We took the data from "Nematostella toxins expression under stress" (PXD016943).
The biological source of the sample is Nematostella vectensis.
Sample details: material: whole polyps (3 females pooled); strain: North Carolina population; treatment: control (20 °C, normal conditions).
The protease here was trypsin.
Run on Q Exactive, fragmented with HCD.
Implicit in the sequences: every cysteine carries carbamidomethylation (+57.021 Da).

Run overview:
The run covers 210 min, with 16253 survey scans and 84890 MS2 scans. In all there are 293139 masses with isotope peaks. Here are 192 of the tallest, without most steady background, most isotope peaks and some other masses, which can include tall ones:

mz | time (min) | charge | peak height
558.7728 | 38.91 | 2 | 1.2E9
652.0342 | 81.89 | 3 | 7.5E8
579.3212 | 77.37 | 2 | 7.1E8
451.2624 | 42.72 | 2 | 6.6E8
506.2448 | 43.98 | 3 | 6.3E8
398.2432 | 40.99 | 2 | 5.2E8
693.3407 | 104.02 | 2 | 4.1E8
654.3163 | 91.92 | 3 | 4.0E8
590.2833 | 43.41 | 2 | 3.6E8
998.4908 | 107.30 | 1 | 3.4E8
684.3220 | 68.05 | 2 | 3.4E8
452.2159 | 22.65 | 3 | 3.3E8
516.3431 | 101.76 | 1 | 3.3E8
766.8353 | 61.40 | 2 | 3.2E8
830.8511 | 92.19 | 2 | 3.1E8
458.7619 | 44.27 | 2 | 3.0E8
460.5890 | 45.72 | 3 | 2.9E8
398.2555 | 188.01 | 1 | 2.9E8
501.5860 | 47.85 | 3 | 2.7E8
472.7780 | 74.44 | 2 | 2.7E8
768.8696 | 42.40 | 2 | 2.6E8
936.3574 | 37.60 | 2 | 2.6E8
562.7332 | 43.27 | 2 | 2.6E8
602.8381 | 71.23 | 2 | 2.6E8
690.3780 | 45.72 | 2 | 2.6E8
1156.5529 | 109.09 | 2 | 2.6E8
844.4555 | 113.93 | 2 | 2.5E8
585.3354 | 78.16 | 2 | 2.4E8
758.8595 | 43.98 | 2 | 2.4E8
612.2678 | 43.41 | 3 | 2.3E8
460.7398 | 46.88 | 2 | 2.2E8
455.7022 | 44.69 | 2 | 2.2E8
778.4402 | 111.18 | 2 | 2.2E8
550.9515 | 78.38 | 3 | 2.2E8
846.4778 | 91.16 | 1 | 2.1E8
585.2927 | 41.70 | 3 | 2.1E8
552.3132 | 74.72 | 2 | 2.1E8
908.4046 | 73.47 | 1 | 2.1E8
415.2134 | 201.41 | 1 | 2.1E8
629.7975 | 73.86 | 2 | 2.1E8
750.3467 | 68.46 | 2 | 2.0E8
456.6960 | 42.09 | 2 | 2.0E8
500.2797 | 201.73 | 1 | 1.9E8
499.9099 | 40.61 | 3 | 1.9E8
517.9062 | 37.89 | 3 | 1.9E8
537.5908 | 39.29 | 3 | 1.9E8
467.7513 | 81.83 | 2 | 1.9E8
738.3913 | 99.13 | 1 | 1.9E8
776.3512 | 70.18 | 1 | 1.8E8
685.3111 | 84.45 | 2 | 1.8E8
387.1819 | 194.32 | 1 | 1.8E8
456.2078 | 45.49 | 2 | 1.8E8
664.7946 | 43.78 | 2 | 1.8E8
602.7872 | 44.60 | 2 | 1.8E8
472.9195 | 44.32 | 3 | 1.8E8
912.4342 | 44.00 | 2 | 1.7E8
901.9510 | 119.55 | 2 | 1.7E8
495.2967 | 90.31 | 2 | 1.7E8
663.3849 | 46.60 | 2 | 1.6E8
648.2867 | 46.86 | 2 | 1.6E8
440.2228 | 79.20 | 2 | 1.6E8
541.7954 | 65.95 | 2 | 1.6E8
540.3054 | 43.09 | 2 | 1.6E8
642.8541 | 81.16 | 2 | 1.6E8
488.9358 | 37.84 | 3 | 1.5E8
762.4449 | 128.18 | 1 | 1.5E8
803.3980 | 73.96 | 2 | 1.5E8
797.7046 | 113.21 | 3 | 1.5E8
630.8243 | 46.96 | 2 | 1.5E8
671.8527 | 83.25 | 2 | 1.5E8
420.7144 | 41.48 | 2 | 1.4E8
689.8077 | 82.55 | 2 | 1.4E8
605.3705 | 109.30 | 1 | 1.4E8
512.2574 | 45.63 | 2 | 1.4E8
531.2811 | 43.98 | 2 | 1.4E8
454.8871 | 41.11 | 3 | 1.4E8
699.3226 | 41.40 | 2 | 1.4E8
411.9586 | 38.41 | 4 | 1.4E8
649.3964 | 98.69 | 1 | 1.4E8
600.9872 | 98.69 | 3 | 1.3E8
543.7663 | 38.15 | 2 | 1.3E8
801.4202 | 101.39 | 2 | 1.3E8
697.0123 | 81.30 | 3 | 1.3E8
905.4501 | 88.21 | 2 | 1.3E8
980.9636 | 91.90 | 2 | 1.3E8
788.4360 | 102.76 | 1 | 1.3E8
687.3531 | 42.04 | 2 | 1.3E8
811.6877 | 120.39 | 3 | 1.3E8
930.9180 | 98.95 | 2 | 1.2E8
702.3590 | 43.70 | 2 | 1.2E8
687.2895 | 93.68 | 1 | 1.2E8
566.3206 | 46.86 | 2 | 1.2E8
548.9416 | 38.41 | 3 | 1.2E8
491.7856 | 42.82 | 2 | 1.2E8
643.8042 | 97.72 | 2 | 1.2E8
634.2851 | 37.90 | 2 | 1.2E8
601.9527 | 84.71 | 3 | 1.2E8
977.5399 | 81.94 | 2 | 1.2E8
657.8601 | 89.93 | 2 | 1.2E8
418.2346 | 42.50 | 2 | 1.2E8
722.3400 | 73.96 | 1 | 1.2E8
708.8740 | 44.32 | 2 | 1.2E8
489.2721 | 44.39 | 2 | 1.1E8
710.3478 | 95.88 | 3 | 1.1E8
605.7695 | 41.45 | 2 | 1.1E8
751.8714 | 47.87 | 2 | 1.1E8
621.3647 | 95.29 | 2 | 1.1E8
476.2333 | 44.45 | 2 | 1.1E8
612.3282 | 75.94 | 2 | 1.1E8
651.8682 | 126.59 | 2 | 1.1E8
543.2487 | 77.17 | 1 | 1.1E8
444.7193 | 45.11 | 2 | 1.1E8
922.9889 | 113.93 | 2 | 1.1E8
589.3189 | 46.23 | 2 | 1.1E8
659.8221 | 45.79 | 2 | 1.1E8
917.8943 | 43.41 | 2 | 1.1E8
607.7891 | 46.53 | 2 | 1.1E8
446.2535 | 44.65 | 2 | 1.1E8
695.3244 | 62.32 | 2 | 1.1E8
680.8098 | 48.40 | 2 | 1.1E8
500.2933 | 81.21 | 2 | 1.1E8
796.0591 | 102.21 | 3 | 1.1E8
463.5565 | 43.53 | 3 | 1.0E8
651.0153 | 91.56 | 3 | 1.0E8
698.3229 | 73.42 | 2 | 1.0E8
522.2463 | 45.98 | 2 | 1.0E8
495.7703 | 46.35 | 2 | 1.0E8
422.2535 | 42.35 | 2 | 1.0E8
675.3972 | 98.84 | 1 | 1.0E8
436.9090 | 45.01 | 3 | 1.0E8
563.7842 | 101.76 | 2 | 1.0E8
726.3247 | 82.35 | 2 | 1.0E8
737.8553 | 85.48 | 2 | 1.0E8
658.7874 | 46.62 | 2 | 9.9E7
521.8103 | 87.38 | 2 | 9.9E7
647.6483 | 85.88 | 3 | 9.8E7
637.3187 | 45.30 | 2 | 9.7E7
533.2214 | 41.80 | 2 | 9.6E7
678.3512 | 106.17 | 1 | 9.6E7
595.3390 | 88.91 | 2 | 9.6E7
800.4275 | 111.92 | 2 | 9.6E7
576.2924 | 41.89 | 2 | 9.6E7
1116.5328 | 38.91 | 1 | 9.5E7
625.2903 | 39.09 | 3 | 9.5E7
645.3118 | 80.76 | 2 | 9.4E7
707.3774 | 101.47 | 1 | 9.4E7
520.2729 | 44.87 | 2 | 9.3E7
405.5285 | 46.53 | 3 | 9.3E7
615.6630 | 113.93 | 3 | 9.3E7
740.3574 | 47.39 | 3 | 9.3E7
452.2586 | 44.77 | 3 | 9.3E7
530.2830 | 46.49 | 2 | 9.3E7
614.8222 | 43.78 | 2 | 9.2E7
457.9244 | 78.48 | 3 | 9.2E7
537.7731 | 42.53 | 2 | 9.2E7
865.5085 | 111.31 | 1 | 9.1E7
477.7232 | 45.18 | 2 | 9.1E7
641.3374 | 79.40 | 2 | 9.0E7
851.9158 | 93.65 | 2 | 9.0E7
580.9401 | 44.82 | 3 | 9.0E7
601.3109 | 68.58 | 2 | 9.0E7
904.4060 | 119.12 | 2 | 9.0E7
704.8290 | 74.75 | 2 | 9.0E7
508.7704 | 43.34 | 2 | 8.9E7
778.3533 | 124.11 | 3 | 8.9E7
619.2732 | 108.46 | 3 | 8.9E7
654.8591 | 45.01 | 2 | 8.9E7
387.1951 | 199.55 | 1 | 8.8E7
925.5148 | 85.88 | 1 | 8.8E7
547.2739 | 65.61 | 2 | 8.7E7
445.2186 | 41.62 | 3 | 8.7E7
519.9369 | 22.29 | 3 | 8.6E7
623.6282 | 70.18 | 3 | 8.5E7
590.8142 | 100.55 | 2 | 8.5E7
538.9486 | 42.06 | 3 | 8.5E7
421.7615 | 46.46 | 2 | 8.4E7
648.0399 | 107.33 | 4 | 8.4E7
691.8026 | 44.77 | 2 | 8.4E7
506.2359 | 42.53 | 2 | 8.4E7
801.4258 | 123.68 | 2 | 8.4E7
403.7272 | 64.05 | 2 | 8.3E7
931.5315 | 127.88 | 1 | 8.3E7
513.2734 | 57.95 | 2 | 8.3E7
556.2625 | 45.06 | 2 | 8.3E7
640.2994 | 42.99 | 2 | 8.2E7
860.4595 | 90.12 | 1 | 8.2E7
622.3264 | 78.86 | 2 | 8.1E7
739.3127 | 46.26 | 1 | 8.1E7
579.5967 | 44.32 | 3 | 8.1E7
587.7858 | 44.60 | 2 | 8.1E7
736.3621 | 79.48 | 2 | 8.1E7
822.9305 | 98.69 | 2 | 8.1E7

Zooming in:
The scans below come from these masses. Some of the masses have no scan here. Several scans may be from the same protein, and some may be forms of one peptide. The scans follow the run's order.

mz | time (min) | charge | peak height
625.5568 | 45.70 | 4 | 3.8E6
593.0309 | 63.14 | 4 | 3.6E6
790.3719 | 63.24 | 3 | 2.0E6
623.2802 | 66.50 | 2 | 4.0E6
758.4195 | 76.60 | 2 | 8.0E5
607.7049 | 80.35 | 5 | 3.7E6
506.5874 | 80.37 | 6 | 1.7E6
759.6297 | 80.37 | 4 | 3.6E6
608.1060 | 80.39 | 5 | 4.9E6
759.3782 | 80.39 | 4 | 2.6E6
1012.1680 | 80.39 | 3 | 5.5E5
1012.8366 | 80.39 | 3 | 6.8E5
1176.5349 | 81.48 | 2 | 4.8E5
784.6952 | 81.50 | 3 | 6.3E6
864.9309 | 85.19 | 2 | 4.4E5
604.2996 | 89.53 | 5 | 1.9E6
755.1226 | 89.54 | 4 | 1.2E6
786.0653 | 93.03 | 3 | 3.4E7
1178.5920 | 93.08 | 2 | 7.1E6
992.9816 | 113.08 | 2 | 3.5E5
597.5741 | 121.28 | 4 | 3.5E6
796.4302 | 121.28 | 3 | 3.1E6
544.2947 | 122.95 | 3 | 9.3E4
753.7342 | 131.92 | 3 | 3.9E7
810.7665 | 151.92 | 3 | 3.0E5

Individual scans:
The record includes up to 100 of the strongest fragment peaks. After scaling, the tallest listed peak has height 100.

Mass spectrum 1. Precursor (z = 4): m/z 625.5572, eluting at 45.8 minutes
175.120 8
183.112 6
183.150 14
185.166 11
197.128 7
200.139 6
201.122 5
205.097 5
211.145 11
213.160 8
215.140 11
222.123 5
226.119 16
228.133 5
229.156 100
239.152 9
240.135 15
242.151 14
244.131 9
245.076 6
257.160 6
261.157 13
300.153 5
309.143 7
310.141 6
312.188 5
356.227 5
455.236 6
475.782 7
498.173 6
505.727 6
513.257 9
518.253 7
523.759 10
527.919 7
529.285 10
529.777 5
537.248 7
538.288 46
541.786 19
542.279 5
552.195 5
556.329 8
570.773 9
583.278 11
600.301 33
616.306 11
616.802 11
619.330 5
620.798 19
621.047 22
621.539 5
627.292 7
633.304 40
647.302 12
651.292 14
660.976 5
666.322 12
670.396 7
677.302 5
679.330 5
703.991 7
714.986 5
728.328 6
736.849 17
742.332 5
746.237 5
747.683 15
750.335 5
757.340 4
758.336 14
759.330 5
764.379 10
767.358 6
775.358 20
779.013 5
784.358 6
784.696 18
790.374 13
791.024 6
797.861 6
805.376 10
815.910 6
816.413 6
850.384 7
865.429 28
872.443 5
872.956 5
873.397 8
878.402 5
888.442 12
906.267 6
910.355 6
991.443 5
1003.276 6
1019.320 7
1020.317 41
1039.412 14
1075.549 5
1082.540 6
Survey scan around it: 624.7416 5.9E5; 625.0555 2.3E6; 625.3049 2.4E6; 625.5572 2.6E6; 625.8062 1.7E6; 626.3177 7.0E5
Possible sequences: {"KQVEDERTELEDHLQEEQNK with an M+2 precursor": "high"}
Protein: Myosin motor domain-containing protein (NEMVEDRAFT_v1g60683, A7RUF8)
Interpreted peaks: 261.157 (y2), 518.253 (y4), 647.302 (y5), 775.358 (y6), 888.442 (y7), 513.257 (y8^2), 570.773 (y9^2), 633.304 (y15^3), 747.683 (y18^3), 790.374 (y19^3), 257.160 (b2), 356.227 (b3), 600.301 (b5), 679.330 (b11^2), 736.849 (b12^2), 805.376 (b13^2), 537.248 (b13^3), 784.358 (b19^3), 244.131 (y2-NH3), 757.340 (y6-H2O), 758.336 (y6-NH3), 797.861 (y13-H2O^2), 239.152 (b2-H2O), 240.135 (b2-NH3), 583.278 (b5-NH3), 728.328 (b12-NH3^2), 620.798 (precursor-NH3^4), 621.047 (precursor-NH3^4 13C), 784.696 (b19^3 13C)

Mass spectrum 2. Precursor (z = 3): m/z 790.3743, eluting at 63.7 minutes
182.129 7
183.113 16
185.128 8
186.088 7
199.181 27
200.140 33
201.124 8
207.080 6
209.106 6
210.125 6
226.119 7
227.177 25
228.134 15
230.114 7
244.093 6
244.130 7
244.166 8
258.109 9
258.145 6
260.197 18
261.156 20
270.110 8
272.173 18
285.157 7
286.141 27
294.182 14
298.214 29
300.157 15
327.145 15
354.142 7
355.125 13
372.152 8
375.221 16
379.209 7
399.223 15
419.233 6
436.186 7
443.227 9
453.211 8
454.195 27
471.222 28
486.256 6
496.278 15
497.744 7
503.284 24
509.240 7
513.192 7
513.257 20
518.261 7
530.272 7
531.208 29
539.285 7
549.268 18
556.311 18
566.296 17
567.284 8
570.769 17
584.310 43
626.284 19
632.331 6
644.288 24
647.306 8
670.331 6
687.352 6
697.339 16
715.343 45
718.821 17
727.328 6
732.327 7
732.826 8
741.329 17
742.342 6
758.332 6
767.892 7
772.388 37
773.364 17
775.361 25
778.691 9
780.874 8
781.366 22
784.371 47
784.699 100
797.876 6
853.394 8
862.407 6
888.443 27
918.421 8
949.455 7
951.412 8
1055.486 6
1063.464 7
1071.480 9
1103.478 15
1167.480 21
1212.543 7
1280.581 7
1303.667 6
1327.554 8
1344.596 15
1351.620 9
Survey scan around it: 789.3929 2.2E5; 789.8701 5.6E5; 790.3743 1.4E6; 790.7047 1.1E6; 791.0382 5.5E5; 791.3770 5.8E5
Possible sequences: {"QVEDERTELEDHLQEEQNK": "high"}
Protein: Myosin motor domain-containing protein (NEMVEDRAFT_v1g60683, A7RUF8)
Interpreted peaks: 261.156 (y2), 518.261 (y4), 647.306 (y5), 775.361 (y6), 888.443 (y7), 513.257 (y8^2), 570.769 (y9^2), 949.455 (y15^2), 1071.480 (y17^2), 228.134 (b2), 1344.596 (b11), 741.329 (b12^2), 797.876 (b13^2), 244.130 (y2-NH3), 758.332 (y6-NH3), 626.284 (y10-H2O^2), 210.125 (b2-H2O), 454.195 (b4-H2O), 1212.543 (b10-NH3), 1327.554 (b11-NH3), 732.327 (b12-H2O^2), 732.826 (b12-NH3^2), 853.394 (b14-NH3^2), 1103.478 (b18-NH3^2), 200.140 (a2), 784.371 (precursor-H2O^3), 784.699 (precursor-NH3^3), 354.142 (internal EQN-H2O), 372.152 (internal EQN), 379.209 (internal HLQ)

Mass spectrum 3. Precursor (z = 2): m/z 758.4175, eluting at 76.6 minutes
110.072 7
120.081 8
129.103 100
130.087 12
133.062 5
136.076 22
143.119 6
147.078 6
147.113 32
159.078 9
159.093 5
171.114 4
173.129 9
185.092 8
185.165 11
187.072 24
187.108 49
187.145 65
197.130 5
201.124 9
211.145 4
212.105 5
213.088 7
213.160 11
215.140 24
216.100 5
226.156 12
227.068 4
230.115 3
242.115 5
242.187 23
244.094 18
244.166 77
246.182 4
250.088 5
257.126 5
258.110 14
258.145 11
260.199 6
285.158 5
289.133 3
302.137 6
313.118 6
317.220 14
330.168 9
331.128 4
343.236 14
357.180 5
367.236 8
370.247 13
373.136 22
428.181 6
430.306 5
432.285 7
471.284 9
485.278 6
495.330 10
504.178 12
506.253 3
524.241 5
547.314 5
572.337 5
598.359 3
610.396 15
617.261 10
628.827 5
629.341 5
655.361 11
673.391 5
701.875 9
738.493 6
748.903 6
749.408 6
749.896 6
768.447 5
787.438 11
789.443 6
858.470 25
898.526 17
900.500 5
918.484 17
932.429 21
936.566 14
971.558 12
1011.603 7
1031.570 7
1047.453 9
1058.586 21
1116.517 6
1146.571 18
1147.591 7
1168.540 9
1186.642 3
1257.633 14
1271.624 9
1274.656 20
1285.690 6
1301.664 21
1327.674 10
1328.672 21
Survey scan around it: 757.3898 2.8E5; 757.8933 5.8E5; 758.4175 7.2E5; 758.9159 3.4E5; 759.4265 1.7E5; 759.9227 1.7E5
Possible sequences: {"LKQDIEELDATLK": "fairly high"}
Protein: Myosin motor domain-containing protein (NEMVEDRAFT_v1g60683, A7RUF8)
Interpreted peaks: 147.113 (y1), 260.199 (y2), 432.285 (y4), 547.314 (y5), 789.443 (y7), 918.484 (y8), 1031.570 (y9), 1274.656 (y11), 701.875 (y12^2), 242.187 (b2), 370.247 (b3), 485.278 (b4), 598.359 (b5), 628.827 (b11^2), 129.103 (y1-H2O), 130.087 (y1-NH3), 343.236 (y3-H2O), 1257.633 (y11-NH3), 749.408 (precursor-H2O^2), 749.896 (precursor-NH3^2)

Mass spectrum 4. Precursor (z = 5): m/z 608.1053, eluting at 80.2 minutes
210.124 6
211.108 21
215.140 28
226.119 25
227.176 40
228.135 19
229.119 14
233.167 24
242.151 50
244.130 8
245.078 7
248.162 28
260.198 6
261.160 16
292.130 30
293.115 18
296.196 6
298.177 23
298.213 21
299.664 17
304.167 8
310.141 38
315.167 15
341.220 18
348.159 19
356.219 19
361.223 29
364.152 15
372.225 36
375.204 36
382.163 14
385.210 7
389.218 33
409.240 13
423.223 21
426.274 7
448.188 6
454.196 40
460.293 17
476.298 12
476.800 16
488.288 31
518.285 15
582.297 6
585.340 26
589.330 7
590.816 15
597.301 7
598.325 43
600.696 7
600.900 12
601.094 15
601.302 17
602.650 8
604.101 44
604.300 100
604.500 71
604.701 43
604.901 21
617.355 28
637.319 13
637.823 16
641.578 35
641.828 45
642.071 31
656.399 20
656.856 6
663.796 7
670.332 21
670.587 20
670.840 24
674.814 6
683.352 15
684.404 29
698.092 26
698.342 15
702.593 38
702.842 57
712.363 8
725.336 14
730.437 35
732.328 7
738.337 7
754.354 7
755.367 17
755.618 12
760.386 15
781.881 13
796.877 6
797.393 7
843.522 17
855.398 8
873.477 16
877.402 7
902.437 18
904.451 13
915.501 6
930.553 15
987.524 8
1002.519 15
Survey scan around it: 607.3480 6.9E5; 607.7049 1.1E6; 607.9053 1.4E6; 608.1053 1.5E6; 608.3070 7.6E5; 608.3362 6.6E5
Possible sequences: {"QVEDERTELEDHLQEEQNKVSHLTK with an M+2 precursor": "low"}
Protein: Myosin motor domain-containing protein (NEMVEDRAFT_v1g60683, A7RUF8), if the peptide is right
Interpreted peaks: 248.162 (y2), 585.340 (y5), 684.404 (y6), 656.856 (y11^2), 602.650 (y15^3), 683.352 (y17^3), 228.135 (b2), 712.363 (y12-NH3^2), 210.124 (b2-H2O), 211.108 (b2-NH3), 454.196 (b4-H2O), 663.796 (b11-H2O^2), 732.328 (b12-H2O^2), 604.101 (precursor-H2O^5), 604.300 (precursor-NH3^5), 604.500 (precursor-NH3^5 13C), 604.701 (precursor-NH3^5 13C2), 604.901 (precursor-NH3^5 13C3)

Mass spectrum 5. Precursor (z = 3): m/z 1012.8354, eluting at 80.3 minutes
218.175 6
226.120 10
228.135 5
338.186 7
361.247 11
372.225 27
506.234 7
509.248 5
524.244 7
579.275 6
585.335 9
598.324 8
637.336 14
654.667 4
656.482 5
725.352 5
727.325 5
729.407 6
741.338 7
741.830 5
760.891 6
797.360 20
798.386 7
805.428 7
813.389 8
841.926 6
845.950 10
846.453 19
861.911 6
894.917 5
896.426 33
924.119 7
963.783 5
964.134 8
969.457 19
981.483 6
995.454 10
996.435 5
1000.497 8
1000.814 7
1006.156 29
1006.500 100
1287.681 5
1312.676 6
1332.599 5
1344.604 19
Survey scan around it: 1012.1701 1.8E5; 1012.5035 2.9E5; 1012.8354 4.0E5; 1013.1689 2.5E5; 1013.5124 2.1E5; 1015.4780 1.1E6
Possible sequences: {"QVEDERTELEDHLQEEQNKVSHLTK with an M+2 precursor": "medium", "QVEDERTELEDHLQEEQN[Deamidated]KVSHLTK with an M+1 precursor": "very low"}
Protein: Myosin motor domain-containing protein (NEMVEDRAFT_v1g60683, A7RUF8), if the peptide is right
Interpreted peaks for the first candidate: 361.247 (y3), 585.335 (y5), 1312.676 (y11), 845.950 (y14^2), 228.135 (b2), 1344.604 (b11), 741.338 (b12^2), 861.911 (b14^2), 1006.156 (precursor-H2O^3), 1006.500 (precursor-NH3^3), 338.186 (internal SHL), 846.453 (y14^2 13C)

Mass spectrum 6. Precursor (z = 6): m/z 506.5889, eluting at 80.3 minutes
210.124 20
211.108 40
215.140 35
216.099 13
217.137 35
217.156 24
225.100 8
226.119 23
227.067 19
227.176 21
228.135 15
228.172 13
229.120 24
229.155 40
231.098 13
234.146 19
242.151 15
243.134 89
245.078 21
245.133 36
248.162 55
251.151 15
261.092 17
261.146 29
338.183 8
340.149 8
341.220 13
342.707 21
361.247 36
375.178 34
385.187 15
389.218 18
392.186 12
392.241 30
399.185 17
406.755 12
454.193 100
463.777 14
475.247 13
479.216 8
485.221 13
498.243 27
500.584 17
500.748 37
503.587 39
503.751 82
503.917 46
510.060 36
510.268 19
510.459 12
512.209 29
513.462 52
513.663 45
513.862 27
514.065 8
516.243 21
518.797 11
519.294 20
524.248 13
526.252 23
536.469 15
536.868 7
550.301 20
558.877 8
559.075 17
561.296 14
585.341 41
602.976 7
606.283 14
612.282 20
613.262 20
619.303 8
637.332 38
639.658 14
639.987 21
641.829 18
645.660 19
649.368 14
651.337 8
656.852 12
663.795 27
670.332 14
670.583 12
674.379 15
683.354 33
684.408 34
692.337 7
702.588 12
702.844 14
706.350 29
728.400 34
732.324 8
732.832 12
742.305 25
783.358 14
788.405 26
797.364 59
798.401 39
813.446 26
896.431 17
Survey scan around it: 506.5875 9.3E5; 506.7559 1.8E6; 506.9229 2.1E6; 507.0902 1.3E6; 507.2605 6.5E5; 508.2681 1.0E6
Possible sequences: {"QVEDERTELEDHLQEEQNKVSHLTK": "fairly high"}
Protein: Myosin motor domain-containing protein (NEMVEDRAFT_v1g60683, A7RUF8)
Interpreted peaks: 248.162 (y2), 361.247 (y3), 585.341 (y5), 684.408 (y6), 342.707 (y6^2), 406.755 (y7^2), 463.777 (y8^2), 656.852 (y11^2), 645.660 (y16^3), 683.354 (y17^3), 228.135 (b2), 518.797 (y9-H2O^2), 519.294 (y9-NH3^2), 210.124 (b2-H2O), 211.108 (b2-NH3), 340.149 (b3-NH3), 454.193 (b4-H2O), 485.221 (b8-H2O^2), 606.283 (b10-H2O^2), 663.795 (b11-H2O^2), 732.324 (b12-H2O^2), 503.587 (precursor-H2O^6), 503.751 (precursor-NH3^6), 338.183 (internal SHL), 516.243 (internal ERTE), 503.917 (precursor-NH3^6 13C), 732.832 (b12-H2O^2 13C)

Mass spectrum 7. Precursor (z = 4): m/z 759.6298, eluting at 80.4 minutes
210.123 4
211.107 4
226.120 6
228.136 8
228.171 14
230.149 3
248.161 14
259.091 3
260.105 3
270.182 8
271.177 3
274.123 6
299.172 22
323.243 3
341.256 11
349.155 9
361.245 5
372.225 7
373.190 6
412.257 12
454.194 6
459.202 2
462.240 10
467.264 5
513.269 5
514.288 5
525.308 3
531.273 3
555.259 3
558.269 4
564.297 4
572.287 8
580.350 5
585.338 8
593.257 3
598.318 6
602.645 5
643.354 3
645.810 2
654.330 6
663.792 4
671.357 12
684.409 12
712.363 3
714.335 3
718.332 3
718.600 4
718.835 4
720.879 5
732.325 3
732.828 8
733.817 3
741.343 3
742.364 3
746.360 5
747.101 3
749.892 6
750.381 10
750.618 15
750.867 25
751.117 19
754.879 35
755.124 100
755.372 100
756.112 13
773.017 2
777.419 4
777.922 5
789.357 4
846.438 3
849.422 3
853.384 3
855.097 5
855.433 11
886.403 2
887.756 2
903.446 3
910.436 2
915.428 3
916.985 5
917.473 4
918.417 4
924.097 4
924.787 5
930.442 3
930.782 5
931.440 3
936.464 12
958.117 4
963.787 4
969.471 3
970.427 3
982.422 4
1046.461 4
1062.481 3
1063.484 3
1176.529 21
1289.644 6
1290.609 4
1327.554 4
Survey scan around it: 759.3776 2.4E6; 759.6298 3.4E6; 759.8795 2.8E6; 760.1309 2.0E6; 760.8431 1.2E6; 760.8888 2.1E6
Possible sequences: {"QVEDERTELEDHLQEEQNKVSHLTK with an M+1 precursor": "fairly high"}
Protein: Myosin motor domain-containing protein (NEMVEDRAFT_v1g60683, A7RUF8)
Interpreted peaks: 248.161 (y2), 361.245 (y3), 585.338 (y5), 684.409 (y6), 720.879 (y12^2), 777.419 (y13^2), 564.297 (y14^3), 602.645 (y15^3), 855.097 (y21^3), 936.464 (y23^3), 969.471 (y24^3), 228.136 (b2), 741.343 (b12^2), 230.149 (y2-H2O), 712.363 (y12-NH3^2), 210.123 (b2-H2O), 211.107 (b2-NH3), 454.194 (b4-H2O), 970.427 (b8-NH3), 1327.554 (b11-NH3), 663.792 (b11-H2O^2), 732.325 (b12-H2O^2), 732.828 (b12-NH3^2), 789.357 (b13-NH3^2), 853.384 (b14-NH3^2), 982.422 (b16-NH3^2), 1046.461 (b17-NH3^2), 754.879 (precursor-H2O^4), 755.124 (precursor-NH3^4), 755.372 (precursor-NH3^4 13C), 777.922 (y13^2 13C), 855.433 (y21^3 13C)

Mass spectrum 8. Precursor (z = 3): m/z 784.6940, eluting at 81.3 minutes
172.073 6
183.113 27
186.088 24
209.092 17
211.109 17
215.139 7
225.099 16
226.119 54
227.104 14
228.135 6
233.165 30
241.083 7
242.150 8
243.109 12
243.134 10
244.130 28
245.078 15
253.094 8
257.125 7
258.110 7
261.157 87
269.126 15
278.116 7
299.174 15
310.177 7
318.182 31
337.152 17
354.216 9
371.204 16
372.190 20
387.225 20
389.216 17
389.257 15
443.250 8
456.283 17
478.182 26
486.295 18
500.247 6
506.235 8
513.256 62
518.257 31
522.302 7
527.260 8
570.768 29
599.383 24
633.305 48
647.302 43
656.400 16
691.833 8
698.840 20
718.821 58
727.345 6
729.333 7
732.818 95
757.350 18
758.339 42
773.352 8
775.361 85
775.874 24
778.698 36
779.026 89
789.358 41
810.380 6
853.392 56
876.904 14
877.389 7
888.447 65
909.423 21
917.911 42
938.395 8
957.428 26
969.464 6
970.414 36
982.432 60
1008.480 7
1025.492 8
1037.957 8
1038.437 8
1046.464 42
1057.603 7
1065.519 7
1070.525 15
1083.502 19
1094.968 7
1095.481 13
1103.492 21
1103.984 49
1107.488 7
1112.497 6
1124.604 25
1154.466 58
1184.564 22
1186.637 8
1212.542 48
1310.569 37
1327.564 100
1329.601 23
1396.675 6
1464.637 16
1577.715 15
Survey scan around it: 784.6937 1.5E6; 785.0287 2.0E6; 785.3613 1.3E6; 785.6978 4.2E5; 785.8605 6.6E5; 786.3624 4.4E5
Compared with scan 2, the neutral mass is about 17.04 Da lighter. Shared peaks include scan 2's y2, y4, y5, y6, y7, y8^2 and y9^2. Moved by the same mass, divided by the ion's charge: scan 2's b11 to 1327.564, b12^2 to 732.818, b13^2 to 789.358.
Possible sequences: {"[Gln->pyro-Glu]-QVEDERTELEDHLQEEQNK": "high"}
Protein: Myosin motor domain-containing protein (NEMVEDRAFT_v1g60683, A7RUF8)
Interpreted peaks: 261.157 (y2), 389.216 (y3), 518.257 (y4), 647.302 (y5), 775.361 (y6), 888.447 (y7), 513.256 (y8^2), 570.768 (y9^2), 691.833 (y11^2), 211.109 (b2), 970.414 (b8), 1083.502 (b9), 1212.542 (b10), 1327.564 (b11), 1464.637 (b12), 732.818 (b12^2), 1577.715 (b13), 789.358 (b13^2), 853.392 (b14^2), 917.911 (b15^2), 982.432 (b16^2), 1046.464 (b17^2), 1103.492 (b18^2), 244.130 (y2-NH3), 371.204 (y3-H2O), 372.190 (y3-NH3), 500.247 (y4-H2O), 757.350 (y6-H2O), 758.339 (y6-NH3), 1008.480 (y8-NH3), 1112.497 (y18-NH3^2), 1037.957 (b17-NH3^2), 1094.968 (b18-NH3^2), 183.113 (a2), 778.698 (precursor-H2O^3), 215.139 (internal EL-CO), 225.099 (internal DH-CO), 242.150 (internal LQ), 243.109 (internal QN), 243.134 (internal EL), 245.078 (internal ED), 253.094 (internal DH), 258.110 (internal QE), 779.026 (precursor-H2O^3 13C), 1103.984 (b18^2 13C)

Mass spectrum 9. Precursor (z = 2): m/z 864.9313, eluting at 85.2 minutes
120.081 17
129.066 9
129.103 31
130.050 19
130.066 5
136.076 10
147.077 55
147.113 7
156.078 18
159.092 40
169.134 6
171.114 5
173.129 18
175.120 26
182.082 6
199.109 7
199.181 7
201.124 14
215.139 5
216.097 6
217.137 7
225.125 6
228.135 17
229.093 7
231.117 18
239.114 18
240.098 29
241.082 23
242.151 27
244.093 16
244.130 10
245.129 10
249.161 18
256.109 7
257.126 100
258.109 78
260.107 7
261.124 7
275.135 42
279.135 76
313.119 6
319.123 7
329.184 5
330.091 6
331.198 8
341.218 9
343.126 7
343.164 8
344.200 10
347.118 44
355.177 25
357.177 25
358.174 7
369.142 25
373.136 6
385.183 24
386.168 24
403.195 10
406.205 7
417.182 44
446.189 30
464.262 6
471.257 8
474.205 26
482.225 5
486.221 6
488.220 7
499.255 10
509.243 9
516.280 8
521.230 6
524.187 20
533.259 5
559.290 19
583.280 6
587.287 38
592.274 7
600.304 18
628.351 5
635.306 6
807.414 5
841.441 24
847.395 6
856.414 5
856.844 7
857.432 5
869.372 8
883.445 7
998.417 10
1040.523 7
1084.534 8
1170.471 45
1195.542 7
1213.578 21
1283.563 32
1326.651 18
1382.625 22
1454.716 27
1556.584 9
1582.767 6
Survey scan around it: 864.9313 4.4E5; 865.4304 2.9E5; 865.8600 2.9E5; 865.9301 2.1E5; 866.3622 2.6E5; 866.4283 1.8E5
Possible sequences: {"DKNIEQLNEELQQQ": "high"}
Protein: Myosin motor domain-containing protein (NEMVEDRAFT_v1g60683, A7RUF8)
Interpreted peaks: 147.077 (y1), 275.135 (y2), 403.195 (y3), 516.280 (y4), 807.414 (y13^2), 244.130 (b2), 358.174 (b3), 471.257 (b4), 600.304 (b5), 841.441 (b7), 1084.534 (b9), 1213.578 (b10), 1326.651 (b11), 1454.716 (b12), 1582.767 (b13), 129.066 (y1-H2O), 130.050 (y1-NH3), 257.126 (y2-H2O), 258.109 (y2-NH3), 385.183 (y3-H2O), 386.168 (y3-NH3), 499.255 (y4-NH3), 583.280 (b5-NH3), 856.414 (precursor-NH3^2), 357.177 (internal NIE), 373.136 (internal NEE), 486.221 (internal LNEE)

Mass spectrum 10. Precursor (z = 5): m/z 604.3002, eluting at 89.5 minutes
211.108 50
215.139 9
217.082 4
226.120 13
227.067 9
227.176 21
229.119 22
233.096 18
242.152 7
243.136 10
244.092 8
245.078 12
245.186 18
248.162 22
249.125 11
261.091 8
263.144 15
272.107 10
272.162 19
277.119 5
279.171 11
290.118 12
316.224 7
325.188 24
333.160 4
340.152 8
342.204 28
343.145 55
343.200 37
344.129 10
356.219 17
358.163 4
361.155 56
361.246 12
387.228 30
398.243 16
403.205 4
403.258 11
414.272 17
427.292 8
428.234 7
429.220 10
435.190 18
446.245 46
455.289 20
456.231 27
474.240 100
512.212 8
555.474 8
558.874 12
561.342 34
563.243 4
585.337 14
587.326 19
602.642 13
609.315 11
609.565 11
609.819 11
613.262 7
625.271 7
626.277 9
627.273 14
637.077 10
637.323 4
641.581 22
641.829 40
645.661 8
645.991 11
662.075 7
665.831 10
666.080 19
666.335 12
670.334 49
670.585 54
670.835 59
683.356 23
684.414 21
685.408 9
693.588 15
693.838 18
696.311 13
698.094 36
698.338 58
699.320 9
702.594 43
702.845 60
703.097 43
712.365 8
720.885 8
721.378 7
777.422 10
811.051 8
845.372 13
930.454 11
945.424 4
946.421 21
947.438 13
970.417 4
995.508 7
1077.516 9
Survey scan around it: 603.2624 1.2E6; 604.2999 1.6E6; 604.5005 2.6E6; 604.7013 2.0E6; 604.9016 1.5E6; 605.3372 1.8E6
Compared with scan 6, this peptide measures about 17.03 Da lighter. Shared peaks include scan 6's y2, y3, y5, y6, y16^3 and y17^3. Shifted by that mass: scan 6's b2 to 211.108.
Possible sequences: {"[Gln->pyro-Glu]-QVEDERTELEDHLQEEQNKVSHLTK": "fairly high"}
Protein: Myosin motor domain-containing protein (NEMVEDRAFT_v1g60683, A7RUF8)
Interpreted peaks: 248.162 (y2), 361.246 (y3), 585.337 (y5), 684.414 (y6), 720.885 (y12^2), 777.422 (y13^2), 602.642 (y15^3), 645.661 (y16^3), 683.356 (y17^3), 211.108 (b2), 340.152 (b3), 970.417 (b8), 398.243 (y7-NH3^2), 712.365 (y12-NH3^2), 645.991 (y16^3 13C)

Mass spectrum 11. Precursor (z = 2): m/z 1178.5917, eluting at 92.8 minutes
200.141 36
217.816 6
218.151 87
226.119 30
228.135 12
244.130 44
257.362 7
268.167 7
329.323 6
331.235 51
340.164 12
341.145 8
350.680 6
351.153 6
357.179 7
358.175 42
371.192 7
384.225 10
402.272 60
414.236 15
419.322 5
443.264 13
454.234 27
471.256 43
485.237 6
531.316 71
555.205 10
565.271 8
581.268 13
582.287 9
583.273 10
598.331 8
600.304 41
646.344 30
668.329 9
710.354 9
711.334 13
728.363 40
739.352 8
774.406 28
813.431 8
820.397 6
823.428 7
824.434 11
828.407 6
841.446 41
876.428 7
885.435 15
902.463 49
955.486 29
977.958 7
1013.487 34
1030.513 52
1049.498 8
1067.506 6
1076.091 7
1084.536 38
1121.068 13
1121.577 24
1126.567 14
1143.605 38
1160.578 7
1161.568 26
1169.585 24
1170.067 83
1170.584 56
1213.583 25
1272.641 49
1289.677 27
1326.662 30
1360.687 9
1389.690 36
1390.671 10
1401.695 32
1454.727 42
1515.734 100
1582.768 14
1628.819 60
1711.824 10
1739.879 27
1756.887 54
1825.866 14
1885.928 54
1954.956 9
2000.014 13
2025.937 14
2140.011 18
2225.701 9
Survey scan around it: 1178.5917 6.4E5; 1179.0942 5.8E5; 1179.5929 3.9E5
Compared with scan 9, this peptide measures about 627.32 Da heavier. Recurring here: scan 9's b4, b5, b7, b9, b10, b11, b12 and b13. Moved by the same mass, divided by the ion's charge: scan 9's y1 to 774.406 (y7 here), y2 to 902.463 (y8 here), y3 to 1030.513 (y9 here), y4 to 1143.605 (y10 here), y13^2 to 1121.068 (y19^2 here).
Possible sequences: {"DKNIEQLNEELQQQDEAIAK": "high"}
Protein: Myosin motor domain-containing protein (NEMVEDRAFT_v1g60683, A7RUF8)
Interpreted peaks: 218.151 (y2), 331.235 (y3), 402.272 (y4), 531.316 (y5), 646.344 (y6), 774.406 (y7), 902.463 (y8), 1030.513 (y9), 1143.605 (y10), 1272.641 (y11), 1401.695 (y12), 1515.734 (y13), 1628.819 (y14), 1756.887 (y15), 1885.928 (y16), 1121.068 (y19^2), 244.130 (b2), 358.175 (b3), 471.256 (b4), 600.304 (b5), 728.363 (b6), 841.446 (b7), 955.486 (b8), 1084.536 (b9), 1213.583 (b10), 1326.662 (b11), 1454.727 (b12), 1582.768 (b13), 1825.866 (b15), 977.958 (b16^2), 2025.937 (b17), 1013.487 (b17^2), 200.141 (y2-H2O), 885.435 (y8-NH3), 1126.567 (y10-NH3), 1739.879 (y15-NH3), 226.119 (b2-H2O), 340.164 (b3-H2O), 341.145 (b3-NH3), 454.234 (b4-NH3), 582.287 (b5-H2O), 583.273 (b5-NH3), 710.354 (b6-H2O), 711.334 (b6-NH3), 823.428 (b7-H2O), 1067.506 (b9-NH3), 443.264 (a4), 1169.585 (precursor-H2O^2), 1170.067 (precursor-NH3^2), 228.135 (internal NI), 357.179 (internal NIE), 371.192 (internal IEQ), 485.237 (internal NIEQ), 1121.577 (y19^2 13C)

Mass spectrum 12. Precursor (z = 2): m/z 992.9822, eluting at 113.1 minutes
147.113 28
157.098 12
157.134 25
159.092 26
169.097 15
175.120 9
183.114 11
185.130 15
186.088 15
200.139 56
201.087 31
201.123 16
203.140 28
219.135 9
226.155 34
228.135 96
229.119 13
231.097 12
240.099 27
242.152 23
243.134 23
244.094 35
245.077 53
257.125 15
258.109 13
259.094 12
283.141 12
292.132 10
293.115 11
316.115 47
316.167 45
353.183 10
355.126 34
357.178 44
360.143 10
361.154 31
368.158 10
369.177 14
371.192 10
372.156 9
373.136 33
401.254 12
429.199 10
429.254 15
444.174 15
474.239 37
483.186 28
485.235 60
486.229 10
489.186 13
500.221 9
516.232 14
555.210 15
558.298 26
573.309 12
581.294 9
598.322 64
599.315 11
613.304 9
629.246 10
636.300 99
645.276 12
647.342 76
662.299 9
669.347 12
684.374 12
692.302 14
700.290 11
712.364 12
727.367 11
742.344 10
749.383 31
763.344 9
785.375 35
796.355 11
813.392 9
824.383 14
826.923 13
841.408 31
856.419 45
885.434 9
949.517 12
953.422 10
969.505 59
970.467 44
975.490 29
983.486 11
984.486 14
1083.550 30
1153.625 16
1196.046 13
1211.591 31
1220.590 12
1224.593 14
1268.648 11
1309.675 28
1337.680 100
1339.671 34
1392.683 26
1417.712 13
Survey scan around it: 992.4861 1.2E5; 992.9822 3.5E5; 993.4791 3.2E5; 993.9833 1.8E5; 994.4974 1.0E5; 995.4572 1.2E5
Possible sequences: {"NIEQLNEELQQQDEAIA": "high"}
Protein: Myosin motor domain-containing protein (NEMVEDRAFT_v1g60683, A7RUF8)
Interpreted peaks: 203.140 (y2), 228.135 (b2), 357.178 (b3), 485.235 (b4), 598.322 (b5), 712.364 (b6), 841.408 (b7), 1211.591 (b10), 185.130 (y2-H2O), 581.294 (b5-NH3), 824.383 (b7-NH3), 953.422 (b8-NH3), 200.139 (a2), 684.374 (a6), 316.115 (internal DEA), 353.183 (internal IEQ-H2O), 355.126 (internal NEE-H2O), 371.192 (internal IEQ), 372.156 (internal QQD), 373.136 (internal NEE), 429.199 (internal DEAI), 444.174 (internal QDEA)

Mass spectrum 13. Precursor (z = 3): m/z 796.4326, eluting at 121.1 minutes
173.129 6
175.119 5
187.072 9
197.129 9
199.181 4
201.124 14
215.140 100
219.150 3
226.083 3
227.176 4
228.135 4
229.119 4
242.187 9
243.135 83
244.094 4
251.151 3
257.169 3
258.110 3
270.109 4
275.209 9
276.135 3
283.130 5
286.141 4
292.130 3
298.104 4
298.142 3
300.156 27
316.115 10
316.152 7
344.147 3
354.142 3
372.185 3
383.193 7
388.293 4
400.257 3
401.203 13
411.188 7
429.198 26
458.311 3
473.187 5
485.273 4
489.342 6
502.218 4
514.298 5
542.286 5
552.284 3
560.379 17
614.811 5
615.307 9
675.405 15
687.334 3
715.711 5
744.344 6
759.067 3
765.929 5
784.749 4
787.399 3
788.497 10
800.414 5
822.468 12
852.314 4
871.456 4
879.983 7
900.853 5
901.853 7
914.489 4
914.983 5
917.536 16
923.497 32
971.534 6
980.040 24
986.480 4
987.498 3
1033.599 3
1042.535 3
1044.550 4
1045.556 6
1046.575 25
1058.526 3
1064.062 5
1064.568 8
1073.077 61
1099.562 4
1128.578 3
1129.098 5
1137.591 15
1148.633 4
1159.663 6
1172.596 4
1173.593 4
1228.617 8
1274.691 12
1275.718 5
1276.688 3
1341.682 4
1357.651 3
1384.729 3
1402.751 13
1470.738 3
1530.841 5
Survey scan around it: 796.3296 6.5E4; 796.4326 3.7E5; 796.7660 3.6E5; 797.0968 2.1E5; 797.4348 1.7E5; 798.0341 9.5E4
Possible sequences: {"LEGEISDLKQDIEELDATLKK": "high"}
Protein: Myosin motor domain-containing protein (NEMVEDRAFT_v1g60683, A7RUF8)
Interpreted peaks: 275.209 (y2), 388.293 (y3), 489.342 (y4), 560.379 (y5), 675.405 (y6), 788.497 (y7), 917.536 (y8), 1046.575 (y9), 1159.663 (y10), 1274.691 (y11), 1402.751 (y12), 1530.841 (y13), 765.929 (y13^2), 822.468 (y14^2), 879.983 (y15^2), 923.497 (y16^2), 980.040 (y17^2), 1073.077 (y19^2), 1137.591 (y20^2), 243.135 (b2), 300.156 (b3), 429.198 (b4), 542.286 (b5), 744.344 (b7), 1228.617 (b11), 614.811 (b11^2), 1341.682 (b12), 1470.738 (b13), 1384.729 (y12-H2O), 914.489 (y16-H2O^2), 914.983 (y16-NH3^2), 971.534 (y17-NH3^2), 1064.062 (y19-H2O^2), 1064.568 (y19-NH3^2), 1128.578 (y20-H2O^2), 411.188 (b4-H2O), 215.140 (a2), 401.203 (a4), 173.129 (internal IS-CO), 187.072 (internal EG), 201.124 (internal IS), 229.119 (internal DL), 242.187 (internal LK), 244.094 (internal QD), 298.104 (internal EGE-H2O), 298.142 (internal ISD-H2O), 316.115 (internal EGE), 316.152 (internal ISD), 485.273 (internal DLKQ)

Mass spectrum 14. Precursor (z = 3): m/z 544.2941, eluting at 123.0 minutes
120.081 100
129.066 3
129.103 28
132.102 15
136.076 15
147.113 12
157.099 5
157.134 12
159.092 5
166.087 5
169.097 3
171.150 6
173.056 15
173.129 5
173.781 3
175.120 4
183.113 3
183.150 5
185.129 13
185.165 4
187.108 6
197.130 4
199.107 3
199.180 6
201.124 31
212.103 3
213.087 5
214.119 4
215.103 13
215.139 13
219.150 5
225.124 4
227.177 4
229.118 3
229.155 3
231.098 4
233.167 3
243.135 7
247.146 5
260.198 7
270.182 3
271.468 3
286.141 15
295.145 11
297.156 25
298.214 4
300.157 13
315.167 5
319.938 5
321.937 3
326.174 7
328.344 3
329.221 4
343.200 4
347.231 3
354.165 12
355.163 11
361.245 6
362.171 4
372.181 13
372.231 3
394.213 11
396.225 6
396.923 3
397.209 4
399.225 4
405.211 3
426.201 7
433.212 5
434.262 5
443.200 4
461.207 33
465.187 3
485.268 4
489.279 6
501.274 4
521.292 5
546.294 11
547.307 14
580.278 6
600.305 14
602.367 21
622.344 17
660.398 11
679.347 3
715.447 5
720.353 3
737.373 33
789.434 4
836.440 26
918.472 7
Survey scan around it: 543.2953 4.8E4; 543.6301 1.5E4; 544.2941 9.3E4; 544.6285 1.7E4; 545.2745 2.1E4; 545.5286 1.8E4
Relative to scan 3, the neutral mass is about 115.04 Da heavier. The peaks in common include that scan's y1, y2, y5, y7 and y8. Shifted by that mass: scan 3's b4 to 600.305 (b5 here).
Possible sequences: {"DLKQDIEELDATLK": "fairly high"}
Protein: Myosin motor domain-containing protein (NEMVEDRAFT_v1g60683, A7RUF8)
Interpreted peaks: 147.113 (y1), 260.198 (y2), 361.245 (y3), 547.307 (y5), 660.398 (y6), 789.434 (y7), 918.472 (y8), 229.118 (b2), 485.268 (b4), 600.305 (b5), 129.103 (y1-H2O), 201.124 (a2), 329.221 (a3)

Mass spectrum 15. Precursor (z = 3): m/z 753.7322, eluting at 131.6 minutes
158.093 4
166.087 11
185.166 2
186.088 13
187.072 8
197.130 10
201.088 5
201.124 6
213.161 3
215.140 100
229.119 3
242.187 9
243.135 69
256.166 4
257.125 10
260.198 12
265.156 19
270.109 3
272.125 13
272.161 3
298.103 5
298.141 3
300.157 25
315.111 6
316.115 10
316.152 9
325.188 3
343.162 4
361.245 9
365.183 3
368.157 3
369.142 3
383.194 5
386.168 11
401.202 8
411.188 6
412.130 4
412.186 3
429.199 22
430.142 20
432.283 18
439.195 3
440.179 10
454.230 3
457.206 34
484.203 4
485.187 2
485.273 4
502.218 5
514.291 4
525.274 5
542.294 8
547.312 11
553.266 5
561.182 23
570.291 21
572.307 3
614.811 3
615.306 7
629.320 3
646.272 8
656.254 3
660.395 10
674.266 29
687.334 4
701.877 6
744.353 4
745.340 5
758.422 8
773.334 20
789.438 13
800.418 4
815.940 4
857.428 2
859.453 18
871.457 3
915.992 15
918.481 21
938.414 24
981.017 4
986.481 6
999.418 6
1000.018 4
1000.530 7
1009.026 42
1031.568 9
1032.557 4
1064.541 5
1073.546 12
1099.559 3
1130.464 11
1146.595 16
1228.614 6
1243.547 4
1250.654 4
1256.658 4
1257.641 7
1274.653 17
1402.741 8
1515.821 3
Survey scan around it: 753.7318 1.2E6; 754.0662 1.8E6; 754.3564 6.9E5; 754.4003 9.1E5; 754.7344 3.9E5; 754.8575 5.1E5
Against scan 13, the neutral mass is about 128.10 Da lighter. Shared peaks include that scan's b2, b3, b4, b11 and b11^2. Shifted by that mass: scan 13's y3 to 260.198 (y2 here), y4 to 361.245 (y3 here), y5 to 432.283 (y4 here), y6 to 547.312 (y5 here), y7 to 660.395 (y6 here).
Possible sequences: {"LEGEISDLKQDIEELDATLK": "high"}
Protein: Myosin motor domain-containing protein (NEMVEDRAFT_v1g60683, A7RUF8)
Interpreted peaks: 260.198 (y2), 361.245 (y3), 432.283 (y4), 547.312 (y5), 660.395 (y6), 789.438 (y7), 918.481 (y8), 1031.568 (y9), 1146.595 (y10), 1274.653 (y11), 1402.741 (y12), 701.877 (y12^2), 1515.821 (y13), 758.422 (y13^2), 815.940 (y14^2), 859.453 (y15^2), 915.992 (y16^2), 1009.026 (y18^2), 1073.546 (y19^2), 243.135 (b2), 300.157 (b3), 429.199 (b4), 629.320 (b6), 857.428 (b8), 1228.614 (b11), 614.811 (b11^2), 242.187 (y2-H2O), 265.156 (y5-H2O^2), 1000.018 (y18-H2O^2), 1064.541 (y19-H2O^2), 411.188 (b4-H2O), 215.140 (a2), 272.161 (a3), 401.202 (a4), 187.072 (internal EG), 201.124 (internal IS), 229.119 (internal DL), 298.103 (internal EGE-H2O), 298.141 (internal ISD-H2O), 316.115 (internal EGE), 316.152 (internal ISD), 485.273 (internal DLKQ)

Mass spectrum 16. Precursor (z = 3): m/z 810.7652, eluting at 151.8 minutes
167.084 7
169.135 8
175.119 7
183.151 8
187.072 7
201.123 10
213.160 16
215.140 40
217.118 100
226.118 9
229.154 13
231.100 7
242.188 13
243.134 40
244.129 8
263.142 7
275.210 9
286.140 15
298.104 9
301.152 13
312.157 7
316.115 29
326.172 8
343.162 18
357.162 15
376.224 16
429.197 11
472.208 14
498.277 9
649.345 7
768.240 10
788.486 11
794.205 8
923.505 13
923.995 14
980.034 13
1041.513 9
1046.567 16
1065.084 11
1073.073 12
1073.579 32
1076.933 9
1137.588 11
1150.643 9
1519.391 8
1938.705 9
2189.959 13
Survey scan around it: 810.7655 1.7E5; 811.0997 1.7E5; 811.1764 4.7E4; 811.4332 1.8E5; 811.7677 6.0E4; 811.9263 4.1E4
Possible sequences: {"[Carbamyl]-LEGEISDLKQDIEELDATLKK": "very low"}
Protein: Myosin motor domain-containing protein (NEMVEDRAFT_v1g60683, A7RUF8), if the peptide is right
Interpreted peaks: 275.210 (y2), 788.486 (y7), 1046.567 (y9), 923.505 (y16^2), 980.034 (y17^2), 1073.073 (y19^2), 1137.588 (y20^2), 286.140 (b2), 343.162 (b3), 472.208 (b4)

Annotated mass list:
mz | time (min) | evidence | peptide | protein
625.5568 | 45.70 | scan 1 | KQVEDERTELEDHLQEEQNK with an M+2 precursor | Myosin motor domain-containing protein (A7RUF8)
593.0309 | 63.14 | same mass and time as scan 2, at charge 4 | QVEDERTELEDHLQEEQNK | Myosin motor domain-containing protein (A7RUF8)
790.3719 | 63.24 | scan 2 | QVEDERTELEDHLQEEQNK | Myosin motor domain-containing protein (A7RUF8)
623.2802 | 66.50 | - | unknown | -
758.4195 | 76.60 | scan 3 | LKQDIEELDATLK | Myosin motor domain-containing protein (A7RUF8)
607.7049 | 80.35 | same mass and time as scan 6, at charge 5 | QVEDERTELEDHLQEEQNKVSHLTK | Myosin motor domain-containing protein (A7RUF8)
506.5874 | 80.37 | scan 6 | QVEDERTELEDHLQEEQNKVSHLTK | Myosin motor domain-containing protein (A7RUF8)
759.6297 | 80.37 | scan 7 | QVEDERTELEDHLQEEQNKVSHLTK with an M+1 precursor | Myosin motor domain-containing protein (A7RUF8)
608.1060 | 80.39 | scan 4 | QVEDERTELEDHLQEEQNKVSHLTK with an M+2 precursor (uncertain) | Myosin motor domain-containing protein (A7RUF8), if the peptide is right
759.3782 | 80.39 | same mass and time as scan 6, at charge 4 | QVEDERTELEDHLQEEQNKVSHLTK | Myosin motor domain-containing protein (A7RUF8)
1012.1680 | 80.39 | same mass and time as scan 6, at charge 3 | QVEDERTELEDHLQEEQNKVSHLTK | Myosin motor domain-containing protein (A7RUF8)
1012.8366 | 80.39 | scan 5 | QVEDERTELEDHLQEEQNKVSHLTK with an M+2 precursor (uncertain) | Myosin motor domain-containing protein (A7RUF8), if the peptide is right
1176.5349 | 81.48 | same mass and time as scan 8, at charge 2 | [Gln->pyro-Glu]-QVEDERTELEDHLQEEQNK | Myosin motor domain-containing protein (A7RUF8)
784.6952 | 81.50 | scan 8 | [Gln->pyro-Glu]-QVEDERTELEDHLQEEQNK | Myosin motor domain-containing protein (A7RUF8)
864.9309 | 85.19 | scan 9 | DKNIEQLNEELQQQ | Myosin motor domain-containing protein (A7RUF8)
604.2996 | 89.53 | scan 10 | [Gln->pyro-Glu]-QVEDERTELEDHLQEEQNKVSHLTK | Myosin motor domain-containing protein (A7RUF8)
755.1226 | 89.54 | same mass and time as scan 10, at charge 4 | [Gln->pyro-Glu]-QVEDERTELEDHLQEEQNKVSHLTK | Myosin motor domain-containing protein (A7RUF8)
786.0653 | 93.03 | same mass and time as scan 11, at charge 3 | DKNIEQLNEELQQQDEAIAK | Myosin motor domain-containing protein (A7RUF8)
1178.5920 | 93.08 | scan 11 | DKNIEQLNEELQQQDEAIAK | Myosin motor domain-containing protein (A7RUF8)
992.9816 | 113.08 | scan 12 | NIEQLNEELQQQDEAIA | Myosin motor domain-containing protein (A7RUF8)
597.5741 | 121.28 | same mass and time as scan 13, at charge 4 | LEGEISDLKQDIEELDATLKK | Myosin motor domain-containing protein (A7RUF8)
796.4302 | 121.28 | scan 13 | LEGEISDLKQDIEELDATLKK | Myosin motor domain-containing protein (A7RUF8)
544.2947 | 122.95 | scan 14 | DLKQDIEELDATLK | Myosin motor domain-containing protein (A7RUF8)
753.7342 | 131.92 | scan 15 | LEGEISDLKQDIEELDATLK | Myosin motor domain-containing protein (A7RUF8)
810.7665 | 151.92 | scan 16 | [Carbamyl]-LEGEISDLKQDIEELDATLKK (only a guess) | Myosin motor domain-containing protein (A7RUF8), if the peptide is right

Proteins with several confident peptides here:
- Scans 1, 2, 3, 6, 7, 8, 9, 10, 11, 12, 13, 14 and 15: 10 peptides of Myosin motor domain-containing protein (NEMVEDRAFT_v1g60683, A7RUF8). These scans cover residues 225-245, 254-273 and 279-304 of its 513 residues. Scans 4, 5 and 16 may belong here too.